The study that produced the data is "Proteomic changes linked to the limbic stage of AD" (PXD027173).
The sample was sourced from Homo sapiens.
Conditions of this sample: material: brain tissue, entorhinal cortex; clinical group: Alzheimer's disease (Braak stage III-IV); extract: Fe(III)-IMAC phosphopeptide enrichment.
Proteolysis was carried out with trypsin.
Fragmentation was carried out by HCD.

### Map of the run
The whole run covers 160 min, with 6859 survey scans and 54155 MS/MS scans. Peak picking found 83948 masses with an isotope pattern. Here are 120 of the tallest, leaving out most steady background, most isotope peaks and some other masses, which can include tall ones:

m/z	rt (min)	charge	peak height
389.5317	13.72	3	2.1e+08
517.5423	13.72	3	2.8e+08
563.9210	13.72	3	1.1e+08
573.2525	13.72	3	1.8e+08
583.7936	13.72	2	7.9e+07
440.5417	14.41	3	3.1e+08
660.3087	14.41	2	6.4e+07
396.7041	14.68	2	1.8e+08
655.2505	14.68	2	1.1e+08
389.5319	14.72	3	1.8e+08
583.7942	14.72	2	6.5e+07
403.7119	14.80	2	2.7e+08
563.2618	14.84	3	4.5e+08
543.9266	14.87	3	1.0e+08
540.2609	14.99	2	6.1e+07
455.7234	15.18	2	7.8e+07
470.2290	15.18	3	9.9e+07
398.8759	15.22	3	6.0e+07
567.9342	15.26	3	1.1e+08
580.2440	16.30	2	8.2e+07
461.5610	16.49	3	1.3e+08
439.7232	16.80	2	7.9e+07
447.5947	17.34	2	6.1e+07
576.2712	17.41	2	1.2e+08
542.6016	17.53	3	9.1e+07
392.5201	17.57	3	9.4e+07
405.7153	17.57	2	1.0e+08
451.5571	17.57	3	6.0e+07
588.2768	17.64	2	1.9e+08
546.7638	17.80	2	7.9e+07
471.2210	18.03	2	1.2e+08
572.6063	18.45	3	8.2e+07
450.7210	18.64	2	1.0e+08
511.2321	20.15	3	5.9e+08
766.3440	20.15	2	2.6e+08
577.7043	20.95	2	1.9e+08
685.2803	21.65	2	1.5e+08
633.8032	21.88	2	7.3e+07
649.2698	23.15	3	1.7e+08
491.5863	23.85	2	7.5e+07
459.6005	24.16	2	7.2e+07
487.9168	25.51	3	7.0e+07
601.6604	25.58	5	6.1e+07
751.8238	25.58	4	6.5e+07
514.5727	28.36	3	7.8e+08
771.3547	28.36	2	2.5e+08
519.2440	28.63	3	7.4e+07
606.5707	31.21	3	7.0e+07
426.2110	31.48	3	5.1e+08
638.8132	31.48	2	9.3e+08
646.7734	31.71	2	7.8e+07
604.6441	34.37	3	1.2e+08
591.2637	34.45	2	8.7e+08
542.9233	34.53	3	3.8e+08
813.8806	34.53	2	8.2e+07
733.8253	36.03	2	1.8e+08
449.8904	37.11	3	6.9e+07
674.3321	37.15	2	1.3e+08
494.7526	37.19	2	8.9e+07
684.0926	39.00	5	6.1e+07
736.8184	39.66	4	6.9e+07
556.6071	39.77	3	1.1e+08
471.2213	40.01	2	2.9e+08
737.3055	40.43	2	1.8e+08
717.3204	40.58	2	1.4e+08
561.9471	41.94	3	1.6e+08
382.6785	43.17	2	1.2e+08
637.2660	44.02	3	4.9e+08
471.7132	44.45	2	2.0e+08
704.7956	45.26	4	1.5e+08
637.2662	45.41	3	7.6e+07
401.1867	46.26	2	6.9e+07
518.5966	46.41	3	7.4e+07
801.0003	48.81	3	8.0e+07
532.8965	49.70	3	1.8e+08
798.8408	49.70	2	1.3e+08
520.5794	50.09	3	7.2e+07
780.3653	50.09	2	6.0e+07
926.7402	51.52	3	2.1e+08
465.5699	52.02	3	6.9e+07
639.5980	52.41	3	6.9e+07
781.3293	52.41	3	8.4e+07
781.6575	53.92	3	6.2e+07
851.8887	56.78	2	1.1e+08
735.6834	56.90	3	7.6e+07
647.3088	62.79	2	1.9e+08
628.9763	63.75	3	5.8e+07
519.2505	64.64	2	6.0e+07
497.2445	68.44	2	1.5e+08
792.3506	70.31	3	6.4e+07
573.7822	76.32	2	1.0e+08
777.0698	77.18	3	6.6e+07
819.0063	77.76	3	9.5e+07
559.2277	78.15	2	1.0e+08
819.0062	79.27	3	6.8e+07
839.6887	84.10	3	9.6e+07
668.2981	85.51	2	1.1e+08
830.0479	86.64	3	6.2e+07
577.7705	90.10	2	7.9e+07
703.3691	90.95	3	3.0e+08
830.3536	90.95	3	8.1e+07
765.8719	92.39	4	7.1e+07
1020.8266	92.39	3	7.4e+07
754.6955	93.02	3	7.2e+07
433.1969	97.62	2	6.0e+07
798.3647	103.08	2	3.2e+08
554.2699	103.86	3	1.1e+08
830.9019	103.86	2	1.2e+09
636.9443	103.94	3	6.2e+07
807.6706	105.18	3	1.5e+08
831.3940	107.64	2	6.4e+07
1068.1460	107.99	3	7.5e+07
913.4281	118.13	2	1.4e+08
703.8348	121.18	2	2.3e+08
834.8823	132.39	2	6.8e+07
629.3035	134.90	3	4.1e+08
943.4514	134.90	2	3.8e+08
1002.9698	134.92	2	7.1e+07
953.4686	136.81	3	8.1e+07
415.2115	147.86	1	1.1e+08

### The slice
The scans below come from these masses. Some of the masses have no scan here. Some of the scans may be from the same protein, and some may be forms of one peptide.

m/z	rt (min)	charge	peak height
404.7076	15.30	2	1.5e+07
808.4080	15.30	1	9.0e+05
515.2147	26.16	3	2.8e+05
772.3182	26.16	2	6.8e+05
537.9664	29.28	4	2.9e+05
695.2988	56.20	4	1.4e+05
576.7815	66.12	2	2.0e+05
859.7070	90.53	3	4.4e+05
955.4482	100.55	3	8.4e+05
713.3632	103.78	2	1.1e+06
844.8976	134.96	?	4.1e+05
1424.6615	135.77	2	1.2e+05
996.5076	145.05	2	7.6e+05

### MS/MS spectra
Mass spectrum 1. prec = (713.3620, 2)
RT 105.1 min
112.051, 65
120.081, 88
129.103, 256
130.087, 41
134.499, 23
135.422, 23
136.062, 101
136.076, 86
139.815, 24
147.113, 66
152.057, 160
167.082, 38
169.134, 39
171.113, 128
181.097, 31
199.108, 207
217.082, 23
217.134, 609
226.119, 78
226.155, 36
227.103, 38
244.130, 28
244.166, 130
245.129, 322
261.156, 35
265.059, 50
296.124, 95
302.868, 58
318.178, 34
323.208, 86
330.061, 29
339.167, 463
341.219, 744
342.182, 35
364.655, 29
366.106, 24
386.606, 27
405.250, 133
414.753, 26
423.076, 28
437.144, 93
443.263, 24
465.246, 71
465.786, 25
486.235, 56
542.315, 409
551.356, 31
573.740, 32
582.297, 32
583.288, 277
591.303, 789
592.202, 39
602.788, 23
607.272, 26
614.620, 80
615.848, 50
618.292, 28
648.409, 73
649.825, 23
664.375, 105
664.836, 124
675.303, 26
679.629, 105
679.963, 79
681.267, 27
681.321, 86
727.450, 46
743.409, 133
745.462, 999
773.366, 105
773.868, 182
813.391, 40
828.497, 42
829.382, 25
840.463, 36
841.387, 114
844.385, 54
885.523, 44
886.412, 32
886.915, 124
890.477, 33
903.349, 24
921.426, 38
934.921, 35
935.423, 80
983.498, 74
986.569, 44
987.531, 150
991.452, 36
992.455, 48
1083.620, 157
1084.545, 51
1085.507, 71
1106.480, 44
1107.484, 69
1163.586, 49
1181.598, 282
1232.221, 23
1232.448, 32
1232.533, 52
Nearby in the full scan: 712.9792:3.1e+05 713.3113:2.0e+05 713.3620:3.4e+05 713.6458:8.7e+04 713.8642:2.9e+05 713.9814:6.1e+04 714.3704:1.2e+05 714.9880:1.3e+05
Top candidate: PFPTGT(+79.97)PPPLPPK
Probability correct: 99%
Protein: SH3-containing GRB2-like protein 3-interacting protein 1 (SGIP1, Q9BQI5)
Interpreted peaks: 745.462 y(7), 591.303 y(11)²⁺, 341.219 y(3), 217.134 a(2), 542.315 y(11)-H3PO4²⁺, 245.129 b(2), 1181.598 y(11), 583.288 b(6)-H3PO4, 129.103 y(1)-H2O, 199.108 internal PT, 1083.620 y(11)-H3PO4, 987.531 b(10)-H3PO4, 405.250 internal PPPL, 244.166 y(2), 171.113 internal PT-CO, 664.836 y(12)²⁺, 664.375 prec-H3PO4²⁺, 437.144 internal PTGT(+79.97), 120.081 imm. F, 323.208 y(3)-H2O, 983.498 y(9), 648.409 y(6), 1085.507 b(10), 147.113 y(1), 1084.545 y(10), 615.848 y(12)-H3PO4²⁺, 1163.586 y(11)-H2O, 986.569 y(10)-H3PO4, 885.523 y(9)-H3PO4, 828.497 y(8)-H3PO4, 130.087 y(1)-NH3, 226.155 y(2)-H2O, 342.182 b(3), 582.297 y(11)-H2O²⁺, 551.356 y(5), 181.097 internal PT-H2O, 681.267 b(6), 414.753 y(8)-H3PO4²⁺, 443.263 y(9)-H3PO4²⁺

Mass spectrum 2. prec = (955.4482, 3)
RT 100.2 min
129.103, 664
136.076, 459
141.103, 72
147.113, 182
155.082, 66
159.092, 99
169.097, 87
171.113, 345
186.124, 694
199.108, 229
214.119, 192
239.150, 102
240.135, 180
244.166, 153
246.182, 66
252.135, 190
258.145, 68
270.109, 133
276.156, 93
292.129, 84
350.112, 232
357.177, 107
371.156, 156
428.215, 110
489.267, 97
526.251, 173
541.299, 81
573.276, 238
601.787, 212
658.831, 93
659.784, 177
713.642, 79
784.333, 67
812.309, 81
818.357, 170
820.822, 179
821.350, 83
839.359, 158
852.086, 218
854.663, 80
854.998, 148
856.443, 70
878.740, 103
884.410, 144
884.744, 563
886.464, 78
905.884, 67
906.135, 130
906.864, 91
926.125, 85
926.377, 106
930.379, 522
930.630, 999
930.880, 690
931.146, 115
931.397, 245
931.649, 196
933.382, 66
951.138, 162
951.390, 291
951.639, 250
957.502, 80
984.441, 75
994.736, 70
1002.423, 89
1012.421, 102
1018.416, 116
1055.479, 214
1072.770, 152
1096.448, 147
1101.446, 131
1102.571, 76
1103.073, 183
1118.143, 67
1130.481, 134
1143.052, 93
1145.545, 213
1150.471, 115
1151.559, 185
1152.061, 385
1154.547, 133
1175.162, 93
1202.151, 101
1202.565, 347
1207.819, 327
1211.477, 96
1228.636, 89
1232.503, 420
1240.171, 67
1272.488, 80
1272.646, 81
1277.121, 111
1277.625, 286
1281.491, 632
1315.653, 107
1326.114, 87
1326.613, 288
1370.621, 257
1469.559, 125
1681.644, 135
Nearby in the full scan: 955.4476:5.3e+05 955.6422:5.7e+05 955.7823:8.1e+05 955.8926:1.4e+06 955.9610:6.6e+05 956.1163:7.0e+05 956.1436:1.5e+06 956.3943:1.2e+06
Top candidate: NVPAT(+79.97)PPRTGS(+79.97)PLTIGPGNDQSATEVK
Probability correct: 85%
Protein: SH3-containing GRB2-like protein 3-interacting protein 1 (SGIP1, Q9BQI5)
Interpreted peaks: 186.124 a(2), 129.103 y(1)-H2O, 1152.061 y(22)²⁺ iso1, 1202.565 y(12), 1277.625 y(25)-H3PO4²⁺ iso1, 573.276 y(11)²⁺, 1145.545 y(11), 601.787 y(12)²⁺, 214.119 b(2), 1151.559 y(22)²⁺, 1103.073 y(22)-H3PO4²⁺ iso1, 147.113 y(1), 884.410 y(25)³⁺, 1277.121 y(25)-H3PO4²⁺, 1315.653 y(13), 1143.052 y(22)-NH3²⁺, 1326.114 y(25)²⁺, 1102.571 y(22)-H3PO4²⁺, 246.182 y(2)

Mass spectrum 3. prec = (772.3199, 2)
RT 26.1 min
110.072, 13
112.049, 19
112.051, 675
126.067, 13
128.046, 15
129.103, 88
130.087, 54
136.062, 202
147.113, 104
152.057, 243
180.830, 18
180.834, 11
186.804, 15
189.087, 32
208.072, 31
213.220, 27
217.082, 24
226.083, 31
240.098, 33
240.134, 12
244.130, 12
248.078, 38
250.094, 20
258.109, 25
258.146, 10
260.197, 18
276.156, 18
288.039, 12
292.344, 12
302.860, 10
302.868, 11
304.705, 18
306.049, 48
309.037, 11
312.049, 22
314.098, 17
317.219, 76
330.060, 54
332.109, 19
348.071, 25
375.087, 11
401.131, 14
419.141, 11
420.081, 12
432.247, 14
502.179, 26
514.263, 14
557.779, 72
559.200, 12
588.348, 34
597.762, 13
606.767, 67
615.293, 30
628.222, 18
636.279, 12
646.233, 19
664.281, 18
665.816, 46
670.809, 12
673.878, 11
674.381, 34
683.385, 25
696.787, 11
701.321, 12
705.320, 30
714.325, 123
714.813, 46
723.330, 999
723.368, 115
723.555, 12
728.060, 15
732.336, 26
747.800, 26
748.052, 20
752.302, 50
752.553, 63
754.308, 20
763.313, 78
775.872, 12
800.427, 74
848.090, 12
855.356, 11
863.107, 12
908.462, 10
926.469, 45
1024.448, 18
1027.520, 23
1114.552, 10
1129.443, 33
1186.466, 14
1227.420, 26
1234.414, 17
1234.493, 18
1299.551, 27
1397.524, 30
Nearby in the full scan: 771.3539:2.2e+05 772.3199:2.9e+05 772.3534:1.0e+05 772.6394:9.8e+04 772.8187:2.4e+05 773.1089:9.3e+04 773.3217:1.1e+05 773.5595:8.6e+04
Top candidate: DTDSTGS(+79.97)PDRDGIK
Probability correct: 95%
Protein: a variant or close relative of SH3-containing GRB2-like protein 3-interacting protein 1 (SGIP1, Q9BQI5)
Interpreted peaks: 723.330 prec-H3PO4²⁺, 147.113 y(1), 129.103 y(1)-H2O, 763.313 prec-H2O²⁺, 317.219 y(3), 800.427 y(7), 557.779 y(11)-H3PO4²⁺, 606.767 y(11)²⁺, 130.087 y(1)-NH3, 665.816 y(13)-H3PO4²⁺, 926.469 y(9)-H3PO4, 588.348 y(5), 1129.443 b(11)-H3PO4, 189.087 a(2), 615.293 y(12)-H3PO4²⁺, 1397.524 b(13), 1299.551 b(13)-H3PO4, 502.179 b(5)-H2O, 1227.420 b(11), 217.082 b(2), 1027.520 y(10)-H3PO4, 646.233 b(7)-H3PO4, 332.109 b(3), 664.281 y(12)²⁺, 1024.448 y(9), 260.197 y(2), 314.098 b(3)-H2O, 401.131 b(4)-H2O, 432.247 y(4), 514.263 y(10)-H3PO4²⁺, 1186.466 b(12)-H3PO4, 597.762 y(11)-H2O²⁺, 559.200 b(6)-H2O, 419.141 b(4), 1114.552 y(11)-H3PO4

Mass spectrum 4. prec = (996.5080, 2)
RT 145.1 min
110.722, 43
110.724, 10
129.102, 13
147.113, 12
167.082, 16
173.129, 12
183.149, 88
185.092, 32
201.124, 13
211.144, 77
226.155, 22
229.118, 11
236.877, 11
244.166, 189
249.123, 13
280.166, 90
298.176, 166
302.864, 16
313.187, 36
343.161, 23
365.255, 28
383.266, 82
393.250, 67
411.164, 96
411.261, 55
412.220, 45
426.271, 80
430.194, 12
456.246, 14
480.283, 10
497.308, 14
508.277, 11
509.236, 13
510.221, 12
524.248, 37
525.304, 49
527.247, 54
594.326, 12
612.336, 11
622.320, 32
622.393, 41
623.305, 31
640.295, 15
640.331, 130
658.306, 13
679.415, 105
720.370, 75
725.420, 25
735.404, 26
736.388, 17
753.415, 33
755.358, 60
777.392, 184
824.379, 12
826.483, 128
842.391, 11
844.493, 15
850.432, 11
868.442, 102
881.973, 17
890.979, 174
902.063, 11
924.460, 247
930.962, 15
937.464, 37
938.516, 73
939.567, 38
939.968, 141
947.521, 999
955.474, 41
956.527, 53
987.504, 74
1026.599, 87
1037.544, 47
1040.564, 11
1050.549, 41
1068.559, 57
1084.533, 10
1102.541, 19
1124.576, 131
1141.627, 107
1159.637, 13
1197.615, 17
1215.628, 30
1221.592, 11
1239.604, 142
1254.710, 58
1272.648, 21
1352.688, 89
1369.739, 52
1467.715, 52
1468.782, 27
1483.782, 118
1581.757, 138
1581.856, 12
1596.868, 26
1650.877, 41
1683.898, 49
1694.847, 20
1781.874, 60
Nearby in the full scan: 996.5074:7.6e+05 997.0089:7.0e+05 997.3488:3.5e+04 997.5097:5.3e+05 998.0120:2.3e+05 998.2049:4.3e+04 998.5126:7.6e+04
Top candidate: LPSINDLDSIFGPVLS(+79.97)PK
Probability correct: 99%
Protein: SH3-containing GRB2-like protein 3-interacting protein 1 (SGIP1, Q9BQI5)
Interpreted peaks: 947.521 prec-H3PO4²⁺, 924.460 y(8), 244.166 y(2), 777.392 y(7), 890.979 y(17)-H3PO4²⁺, 298.176 b(3), 1239.604 y(11), 939.968 y(17)²⁺, 1581.757 y(14), 1124.576 y(10), 640.331 b(6), 826.483 y(8)-H3PO4, 1483.782 y(14)-H3PO4, 1141.627 y(11)-H3PO4, 679.415 y(7)-H3PO4, 868.442 b(8), 411.164 y(3), 280.166 b(3)-H2O, 1352.688 y(12), 183.149 a(2), 1026.599 y(10)-H3PO4, 383.266 a(4), 426.271 y(4)-H3PO4, 211.144 b(2), 720.370 y(6), 987.504 prec-H2O²⁺, 393.250 b(4)-H2O, 1781.874 y(16), 1254.710 y(12)-H3PO4, 1068.559 b(10), 411.261 b(4), 527.247 internal PSIND, 1467.715 y(13), 1369.739 y(13)-H3PO4, 525.304 b(5), 1683.898 y(16)-H3PO4, 1037.544 y(9), 412.220 internal PSIN, 955.474 b(9), 622.393 y(6)-H3PO4, 1650.877 b(16)-H3PO4, 1050.549 b(10)-H2O, 939.567 y(9)-H3PO4, 937.464 b(9)-H2O, 524.248 y(4), 313.187 y(3)-H3PO4, 753.415 b(7), 185.092 internal PS, 622.320 b(6)-H2O, 1215.628 b(11), 1468.782 b(14), 1596.868 y(15)-H3PO4, 735.404 b(7)-H2O, 725.420 a(7), 343.161 internal IND, 226.155 y(2)-H2O, 1272.648 b(12), 1694.847 y(15), 1197.615 b(11)-H2O, 736.388 b(7)-NH3, 167.082 internal PS-H2O, 930.962 y(17)-H2O²⁺, 456.246 internal INDL, 497.308 a(5), 129.102 y(1)-H2O, 201.124 internal SI, 430.194 internal SIND, 173.129 internal SI-CO, 1581.856 b(15), 147.113 y(1), 1040.564 a(10), 850.432 b(8)-H2O, 508.277 b(5)-NH3, 1221.592 y(11)-H2O, 229.118 internal DL, 612.336 a(6)

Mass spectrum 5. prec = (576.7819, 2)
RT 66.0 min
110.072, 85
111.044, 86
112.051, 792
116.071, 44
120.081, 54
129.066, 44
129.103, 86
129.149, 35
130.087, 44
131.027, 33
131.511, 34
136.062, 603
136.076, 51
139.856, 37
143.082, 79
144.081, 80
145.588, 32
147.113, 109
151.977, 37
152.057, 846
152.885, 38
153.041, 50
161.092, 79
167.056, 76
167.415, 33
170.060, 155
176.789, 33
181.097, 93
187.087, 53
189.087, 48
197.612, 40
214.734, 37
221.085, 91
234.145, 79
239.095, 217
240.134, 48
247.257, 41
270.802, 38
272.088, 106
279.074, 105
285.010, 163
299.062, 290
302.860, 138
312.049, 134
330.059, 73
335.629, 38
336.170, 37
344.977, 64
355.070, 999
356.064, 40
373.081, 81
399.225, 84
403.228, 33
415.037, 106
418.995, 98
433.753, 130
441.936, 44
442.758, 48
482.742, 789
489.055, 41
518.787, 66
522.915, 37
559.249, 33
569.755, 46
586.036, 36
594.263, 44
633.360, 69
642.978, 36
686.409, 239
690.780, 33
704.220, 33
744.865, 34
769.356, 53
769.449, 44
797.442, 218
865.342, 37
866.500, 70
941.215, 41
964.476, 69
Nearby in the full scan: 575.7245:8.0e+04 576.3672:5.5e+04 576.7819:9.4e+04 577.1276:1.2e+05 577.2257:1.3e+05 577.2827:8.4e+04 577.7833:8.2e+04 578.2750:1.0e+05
Top candidate: STPT(+79.97)PELISK
Probability correct: 99%
Protein: SH3-containing GRB2-like protein 3-interacting protein 1 (SGIP1, Q9BQI5)
Interpreted peaks: 482.742 y(8)²⁺, 686.409 y(6), 433.753 y(8)-H3PO4²⁺, 147.113 y(1), 129.103 y(1)-H2O, 161.092 a(2), 234.145 y(2), 866.500 y(8)-H3PO4, 964.476 y(8), 189.087 b(2), 769.449 y(7)-H3PO4, 130.087 y(1)-NH3

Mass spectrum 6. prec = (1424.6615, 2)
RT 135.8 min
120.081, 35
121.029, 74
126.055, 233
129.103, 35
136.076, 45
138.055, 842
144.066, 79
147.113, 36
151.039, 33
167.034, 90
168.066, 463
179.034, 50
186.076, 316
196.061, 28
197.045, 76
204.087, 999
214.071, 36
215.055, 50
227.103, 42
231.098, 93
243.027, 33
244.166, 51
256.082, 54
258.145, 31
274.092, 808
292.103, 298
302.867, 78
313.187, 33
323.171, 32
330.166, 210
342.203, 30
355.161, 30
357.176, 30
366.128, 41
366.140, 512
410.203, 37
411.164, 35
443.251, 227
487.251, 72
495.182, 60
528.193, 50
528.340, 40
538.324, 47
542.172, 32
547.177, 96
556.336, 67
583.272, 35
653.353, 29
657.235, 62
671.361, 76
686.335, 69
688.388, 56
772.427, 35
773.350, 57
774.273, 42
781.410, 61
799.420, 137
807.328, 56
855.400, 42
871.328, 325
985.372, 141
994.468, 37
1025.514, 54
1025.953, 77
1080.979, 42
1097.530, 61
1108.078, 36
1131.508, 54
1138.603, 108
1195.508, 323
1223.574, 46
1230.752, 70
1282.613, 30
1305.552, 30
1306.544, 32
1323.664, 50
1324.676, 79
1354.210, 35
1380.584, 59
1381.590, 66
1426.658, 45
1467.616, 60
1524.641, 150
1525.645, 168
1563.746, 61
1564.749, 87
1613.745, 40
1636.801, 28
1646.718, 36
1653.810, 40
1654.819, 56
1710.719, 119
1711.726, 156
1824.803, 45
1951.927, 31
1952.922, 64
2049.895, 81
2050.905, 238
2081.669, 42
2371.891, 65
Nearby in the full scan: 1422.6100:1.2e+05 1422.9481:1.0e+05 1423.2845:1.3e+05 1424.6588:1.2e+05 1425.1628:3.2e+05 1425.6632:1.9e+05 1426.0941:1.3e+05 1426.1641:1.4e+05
Top candidate: TEVLLDQPEIWGSGQPINPSM(+15.99)ES(+79.97)PK
Probability correct: 98%
Protein: SH3-containing GRB2-like protein 3-interacting protein 1 (SGIP1, Q9BQI5)
Interpreted peaks: 871.328 y(7), 1195.508 y(10), 443.251 b(4), 330.166 b(3), 1525.645 y(14) iso1, 1711.726 y(15) iso1, 1524.641 y(14), 985.372 y(8), 799.420 b(7), 1710.719 y(15), 1138.603 b(10), 231.098 b(2), 2049.895 y(18), 1324.676 b(11), 671.361 b(6), 556.336 b(5), 1381.590 y(12) iso1, 1952.922 y(18)-H3PO4 iso1, 781.410 b(7)-H2O, 1097.530 y(10)-H3PO4, 1467.616 y(13), 1380.584 y(12), 773.350 y(7)-H3PO4, 1654.819 b(15) iso1, 807.328 y(7)-CH4SO, 1025.514 b(9), 1131.508 y(10)-CH4SO, 244.166 y(2), 538.324 b(5)-H2O, 1426.658 y(14)-H3PO4, 1080.979 y(19)-NH3²⁺, 774.273 y(6), 1653.810 b(15), 528.340 a(5), 147.113 y(1), 1646.718 y(15)-CH4SO, 129.103 y(1)-H2O, 411.164 y(3), 313.187 y(3)-H3PO4, 1306.544 y(11)-NH3, 1951.927 y(18)-H3PO4, 357.176 internal LDQ, 1282.613 y(12)-H3PO4, 1305.552 y(11)-H2O, 342.203 internal EVL, 355.161 internal QPE, 653.353 b(6)-H2O, 1636.801 b(15)-NH3

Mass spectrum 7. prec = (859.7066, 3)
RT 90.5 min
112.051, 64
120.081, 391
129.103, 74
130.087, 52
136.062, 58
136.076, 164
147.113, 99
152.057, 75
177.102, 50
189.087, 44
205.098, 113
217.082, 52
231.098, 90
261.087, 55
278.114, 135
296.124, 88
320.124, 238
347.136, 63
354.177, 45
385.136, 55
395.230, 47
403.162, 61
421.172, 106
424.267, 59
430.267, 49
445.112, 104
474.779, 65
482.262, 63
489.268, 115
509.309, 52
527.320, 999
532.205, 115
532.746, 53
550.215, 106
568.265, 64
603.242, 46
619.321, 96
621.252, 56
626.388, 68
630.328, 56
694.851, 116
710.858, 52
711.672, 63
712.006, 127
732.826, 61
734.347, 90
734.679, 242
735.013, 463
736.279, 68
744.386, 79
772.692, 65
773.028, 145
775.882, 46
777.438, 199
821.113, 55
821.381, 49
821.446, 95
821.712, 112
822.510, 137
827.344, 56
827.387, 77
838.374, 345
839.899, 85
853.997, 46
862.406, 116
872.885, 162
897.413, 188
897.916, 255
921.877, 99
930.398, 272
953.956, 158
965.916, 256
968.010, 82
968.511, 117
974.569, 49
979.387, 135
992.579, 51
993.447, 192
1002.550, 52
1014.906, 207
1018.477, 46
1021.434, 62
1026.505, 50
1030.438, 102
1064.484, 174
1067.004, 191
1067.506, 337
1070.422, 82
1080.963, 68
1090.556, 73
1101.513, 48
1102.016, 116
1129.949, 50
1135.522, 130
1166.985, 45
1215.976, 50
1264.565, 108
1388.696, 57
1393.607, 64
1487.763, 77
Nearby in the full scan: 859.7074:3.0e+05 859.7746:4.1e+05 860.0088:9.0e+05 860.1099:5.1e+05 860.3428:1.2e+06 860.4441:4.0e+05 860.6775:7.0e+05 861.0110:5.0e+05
Top candidate: YNS(+79.97)PELDEEGYSIRPEEPGSTK
Probability correct: 90%
Protein: SH3-containing GRB2-like protein 3-interacting protein 1 (SGIP1, Q9BQI5)
Interpreted peaks: 1067.506 y(19)²⁺ iso1, 897.916 y(16)²⁺ iso1, 1067.004 y(19)²⁺, 897.413 y(16)²⁺, 136.076 imm. Y, 953.956 y(17)²⁺, 278.114 b(2), 712.006 y(19)³⁺ iso1, 1102.016 y(20)-H3PO4²⁺ iso1, 489.268 y(5), 445.112 b(3), 147.113 y(1), 839.899 y(15)²⁺, 827.387 y(8)-NH3, 129.103 y(1)-H2O, 711.672 y(19)³⁺, 347.136 b(3)-H3PO4, 261.087 b(2)-NH3, 710.858 y(13)²⁺, 130.087 y(1)-NH3, 1101.513 y(20)-H3PO4²⁺, 1018.477 y(18)²⁺

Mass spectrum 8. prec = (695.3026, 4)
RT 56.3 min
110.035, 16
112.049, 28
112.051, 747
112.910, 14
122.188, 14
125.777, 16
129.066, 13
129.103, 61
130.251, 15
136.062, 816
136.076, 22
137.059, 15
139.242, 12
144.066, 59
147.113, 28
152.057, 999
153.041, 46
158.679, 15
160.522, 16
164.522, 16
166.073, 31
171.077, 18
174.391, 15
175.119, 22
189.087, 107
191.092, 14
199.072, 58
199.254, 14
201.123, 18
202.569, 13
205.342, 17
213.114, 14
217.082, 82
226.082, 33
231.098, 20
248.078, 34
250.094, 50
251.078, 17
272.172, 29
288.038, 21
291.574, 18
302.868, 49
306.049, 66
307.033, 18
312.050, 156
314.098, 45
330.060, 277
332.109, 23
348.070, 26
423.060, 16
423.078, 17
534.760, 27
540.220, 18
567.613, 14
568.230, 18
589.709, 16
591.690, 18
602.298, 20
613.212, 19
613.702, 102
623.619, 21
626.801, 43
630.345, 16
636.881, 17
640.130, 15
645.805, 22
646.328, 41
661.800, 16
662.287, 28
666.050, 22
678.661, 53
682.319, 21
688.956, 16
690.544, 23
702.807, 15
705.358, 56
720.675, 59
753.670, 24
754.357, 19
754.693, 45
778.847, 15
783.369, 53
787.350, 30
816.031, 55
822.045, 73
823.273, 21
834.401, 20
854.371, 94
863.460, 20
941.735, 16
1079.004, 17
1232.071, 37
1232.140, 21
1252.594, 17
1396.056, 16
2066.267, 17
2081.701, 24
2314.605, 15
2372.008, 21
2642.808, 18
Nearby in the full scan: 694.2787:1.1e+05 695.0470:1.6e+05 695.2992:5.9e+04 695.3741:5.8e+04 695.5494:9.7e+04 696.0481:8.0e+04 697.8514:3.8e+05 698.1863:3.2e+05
Top candidate: DTDSTGS(+79.97)PDRDGIQPSPHEPPYNSK at M+1
Probability correct: 65%
Alternative assignments: DTDS(+79.97)TGSPDRDGIQPSPHEPPYNSK at M+1, probability 15%; DTDST(+79.97)GSPDRDGIQPSPHEPPYNSK at M+1, probability 10%
Protein: SH3-containing GRB2-like protein 3-interacting protein 1 (SGIP1, Q9BQI5)
Interpreted peaks (first sequence): 189.087 a(2), 854.371 y(23)³⁺, 217.082 b(2), 129.103 y(1)-H2O, 199.072 b(2)-H2O, 705.358 y(6), 816.031 y(22)³⁺, 678.661 y(18)³⁺, 314.098 b(3)-H2O, 626.801 y(11)²⁺, 1232.071 y(23)-H3PO4²⁺, 147.113 y(1), 534.760 y(9)²⁺, 332.109 b(3), 690.544 prec-H2O⁴⁺, 136.076 imm. Y, 682.319 y(12)-NH3²⁺, 834.401 y(7), 1252.594 y(11)

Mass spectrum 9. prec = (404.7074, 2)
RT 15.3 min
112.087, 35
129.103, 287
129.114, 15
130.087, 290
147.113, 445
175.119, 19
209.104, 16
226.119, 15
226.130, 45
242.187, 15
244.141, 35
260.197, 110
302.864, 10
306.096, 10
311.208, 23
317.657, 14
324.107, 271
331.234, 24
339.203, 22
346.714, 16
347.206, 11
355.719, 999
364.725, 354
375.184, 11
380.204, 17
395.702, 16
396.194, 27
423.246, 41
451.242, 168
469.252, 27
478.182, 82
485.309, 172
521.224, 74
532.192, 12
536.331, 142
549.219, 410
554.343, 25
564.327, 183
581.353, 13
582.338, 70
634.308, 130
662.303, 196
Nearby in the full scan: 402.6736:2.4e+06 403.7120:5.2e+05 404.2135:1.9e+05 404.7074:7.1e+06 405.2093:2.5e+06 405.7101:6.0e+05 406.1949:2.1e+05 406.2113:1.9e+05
Top candidate: RS(+79.97)PGAIK
Probability correct: 99%
Protein: SH3-containing GRB2-like protein 3-interacting protein 1 (SGIP1, Q9BQI5)
Interpreted peaks: 355.719 prec-H3PO4²⁺, 147.113 y(1), 549.219 b(5), 130.087 y(1)-NH3, 129.103 y(1)-H2O, 324.107 b(2), 662.303 b(6), 564.327 b(6)-H3PO4, 485.309 y(5), 451.242 b(5)-H3PO4, 634.308 a(6), 260.197 y(2), 478.182 b(4), 521.224 a(5), 226.130 b(2)-H3PO4, 112.087 imm. R-NH3, 396.194 prec-NH3²⁺, 331.234 y(3), 339.203 internal PGAI, 380.204 b(4)-H3PO4, 395.702 prec-H2O²⁺, 242.187 y(2)-H2O, 129.114 a(1), 226.119 internal PGA, 532.192 b(5)-NH3, 306.096 b(2)-H2O

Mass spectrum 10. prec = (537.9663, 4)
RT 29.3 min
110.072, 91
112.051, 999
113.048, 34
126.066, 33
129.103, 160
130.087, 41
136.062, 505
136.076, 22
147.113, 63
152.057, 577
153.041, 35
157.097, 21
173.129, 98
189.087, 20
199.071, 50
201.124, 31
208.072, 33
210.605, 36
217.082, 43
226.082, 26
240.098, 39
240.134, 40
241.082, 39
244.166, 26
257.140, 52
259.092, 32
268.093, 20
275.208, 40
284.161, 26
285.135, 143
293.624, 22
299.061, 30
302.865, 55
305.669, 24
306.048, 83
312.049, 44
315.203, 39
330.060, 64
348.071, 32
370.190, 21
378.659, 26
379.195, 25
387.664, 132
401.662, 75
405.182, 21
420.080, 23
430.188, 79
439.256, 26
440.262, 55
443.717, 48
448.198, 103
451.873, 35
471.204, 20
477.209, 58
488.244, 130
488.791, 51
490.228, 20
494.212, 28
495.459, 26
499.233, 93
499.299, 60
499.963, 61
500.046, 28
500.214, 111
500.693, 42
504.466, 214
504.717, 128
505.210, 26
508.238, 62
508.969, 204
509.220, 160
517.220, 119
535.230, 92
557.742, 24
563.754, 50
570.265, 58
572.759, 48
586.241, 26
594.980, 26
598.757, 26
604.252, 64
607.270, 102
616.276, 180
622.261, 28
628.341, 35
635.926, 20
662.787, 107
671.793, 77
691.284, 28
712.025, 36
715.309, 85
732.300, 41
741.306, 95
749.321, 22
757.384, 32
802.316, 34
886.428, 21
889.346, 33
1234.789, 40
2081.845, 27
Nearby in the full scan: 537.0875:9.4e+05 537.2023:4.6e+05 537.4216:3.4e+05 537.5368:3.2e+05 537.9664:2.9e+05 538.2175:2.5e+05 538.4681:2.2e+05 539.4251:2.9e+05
Top candidate: HFYSSSES(+79.97)EEEEESHKK
Probability correct: 80%
Alternative assignments: HFYSSS(+79.97)ESEEEEESHKK, probability 20%
Protein: SH3-containing GRB2-like protein 3-interacting protein 1 (SGIP1, Q9BQI5)
Interpreted peaks (first sequence): 129.103 y(1)-H2O, 285.135 b(2), 517.220 b(4)-H2O, 448.198 b(3), 607.270 y(10)-H3PO4²⁺, 499.233 y(8)-H2O²⁺, 535.230 b(4), 110.072 imm. H, 715.309 y(12)-H3PO4²⁺, 430.188 b(3)-H2O, 671.793 y(11)-H3PO4²⁺, 604.252 b(5)-H2O, 147.113 y(1), 508.238 y(8)²⁺, 499.299 y(4), 257.140 a(2), 563.754 y(9)-H2O²⁺, 572.759 y(9)²⁺, 443.717 y(7)²⁺, 130.087 y(1)-NH3, 275.208 y(2), 628.341 y(5), 757.384 y(6), 622.261 b(5), 691.284 b(6)-H2O, 379.195 y(6)²⁺, 305.669 y(5)-H2O²⁺, 136.076 imm. Y, 886.428 y(7), 370.190 y(6)-H2O²⁺

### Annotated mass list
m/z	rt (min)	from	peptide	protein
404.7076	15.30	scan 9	RS(+79.97)PGAIK	SGIP1
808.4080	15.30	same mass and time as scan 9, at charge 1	RS(+79.97)PGAIK	SGIP1
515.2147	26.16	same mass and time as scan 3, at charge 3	DTDSTGS(+79.97)PDRDGIK	a variant or close relative of SGIP1
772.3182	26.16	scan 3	DTDSTGS(+79.97)PDRDGIK	a variant or close relative of SGIP1
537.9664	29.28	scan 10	HFYSSSES(+79.97)EEEEESHKK (site uncertain)	SGIP1
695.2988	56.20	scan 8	DTDSTGS(+79.97)PDRDGIQPSPHEPPYNSK at M+1 (site uncertain)	SGIP1
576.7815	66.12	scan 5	STPT(+79.97)PELISK	SGIP1
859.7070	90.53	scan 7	YNS(+79.97)PELDEEGYSIRPEEPGSTK	SGIP1
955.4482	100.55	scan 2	NVPAT(+79.97)PPRTGS(+79.97)PLTIGPGNDQSATEVK	SGIP1
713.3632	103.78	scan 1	PFPTGT(+79.97)PPPLPPK	SGIP1
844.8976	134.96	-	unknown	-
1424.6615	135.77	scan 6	TEVLLDQPEIWGSGQPINPSM(+15.99)ES(+79.97)PK	SGIP1
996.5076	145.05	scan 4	LPSINDLDSIFGPVLS(+79.97)PK	SGIP1

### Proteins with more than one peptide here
- Scans 1, 2, 3, 4, 5, 6, 7, 8, 9 and 10: 10 peptides of SH3-containing GRB2-like protein 3-interacting protein 1 (SGIP1, Q9BQI5) or of its close relatives.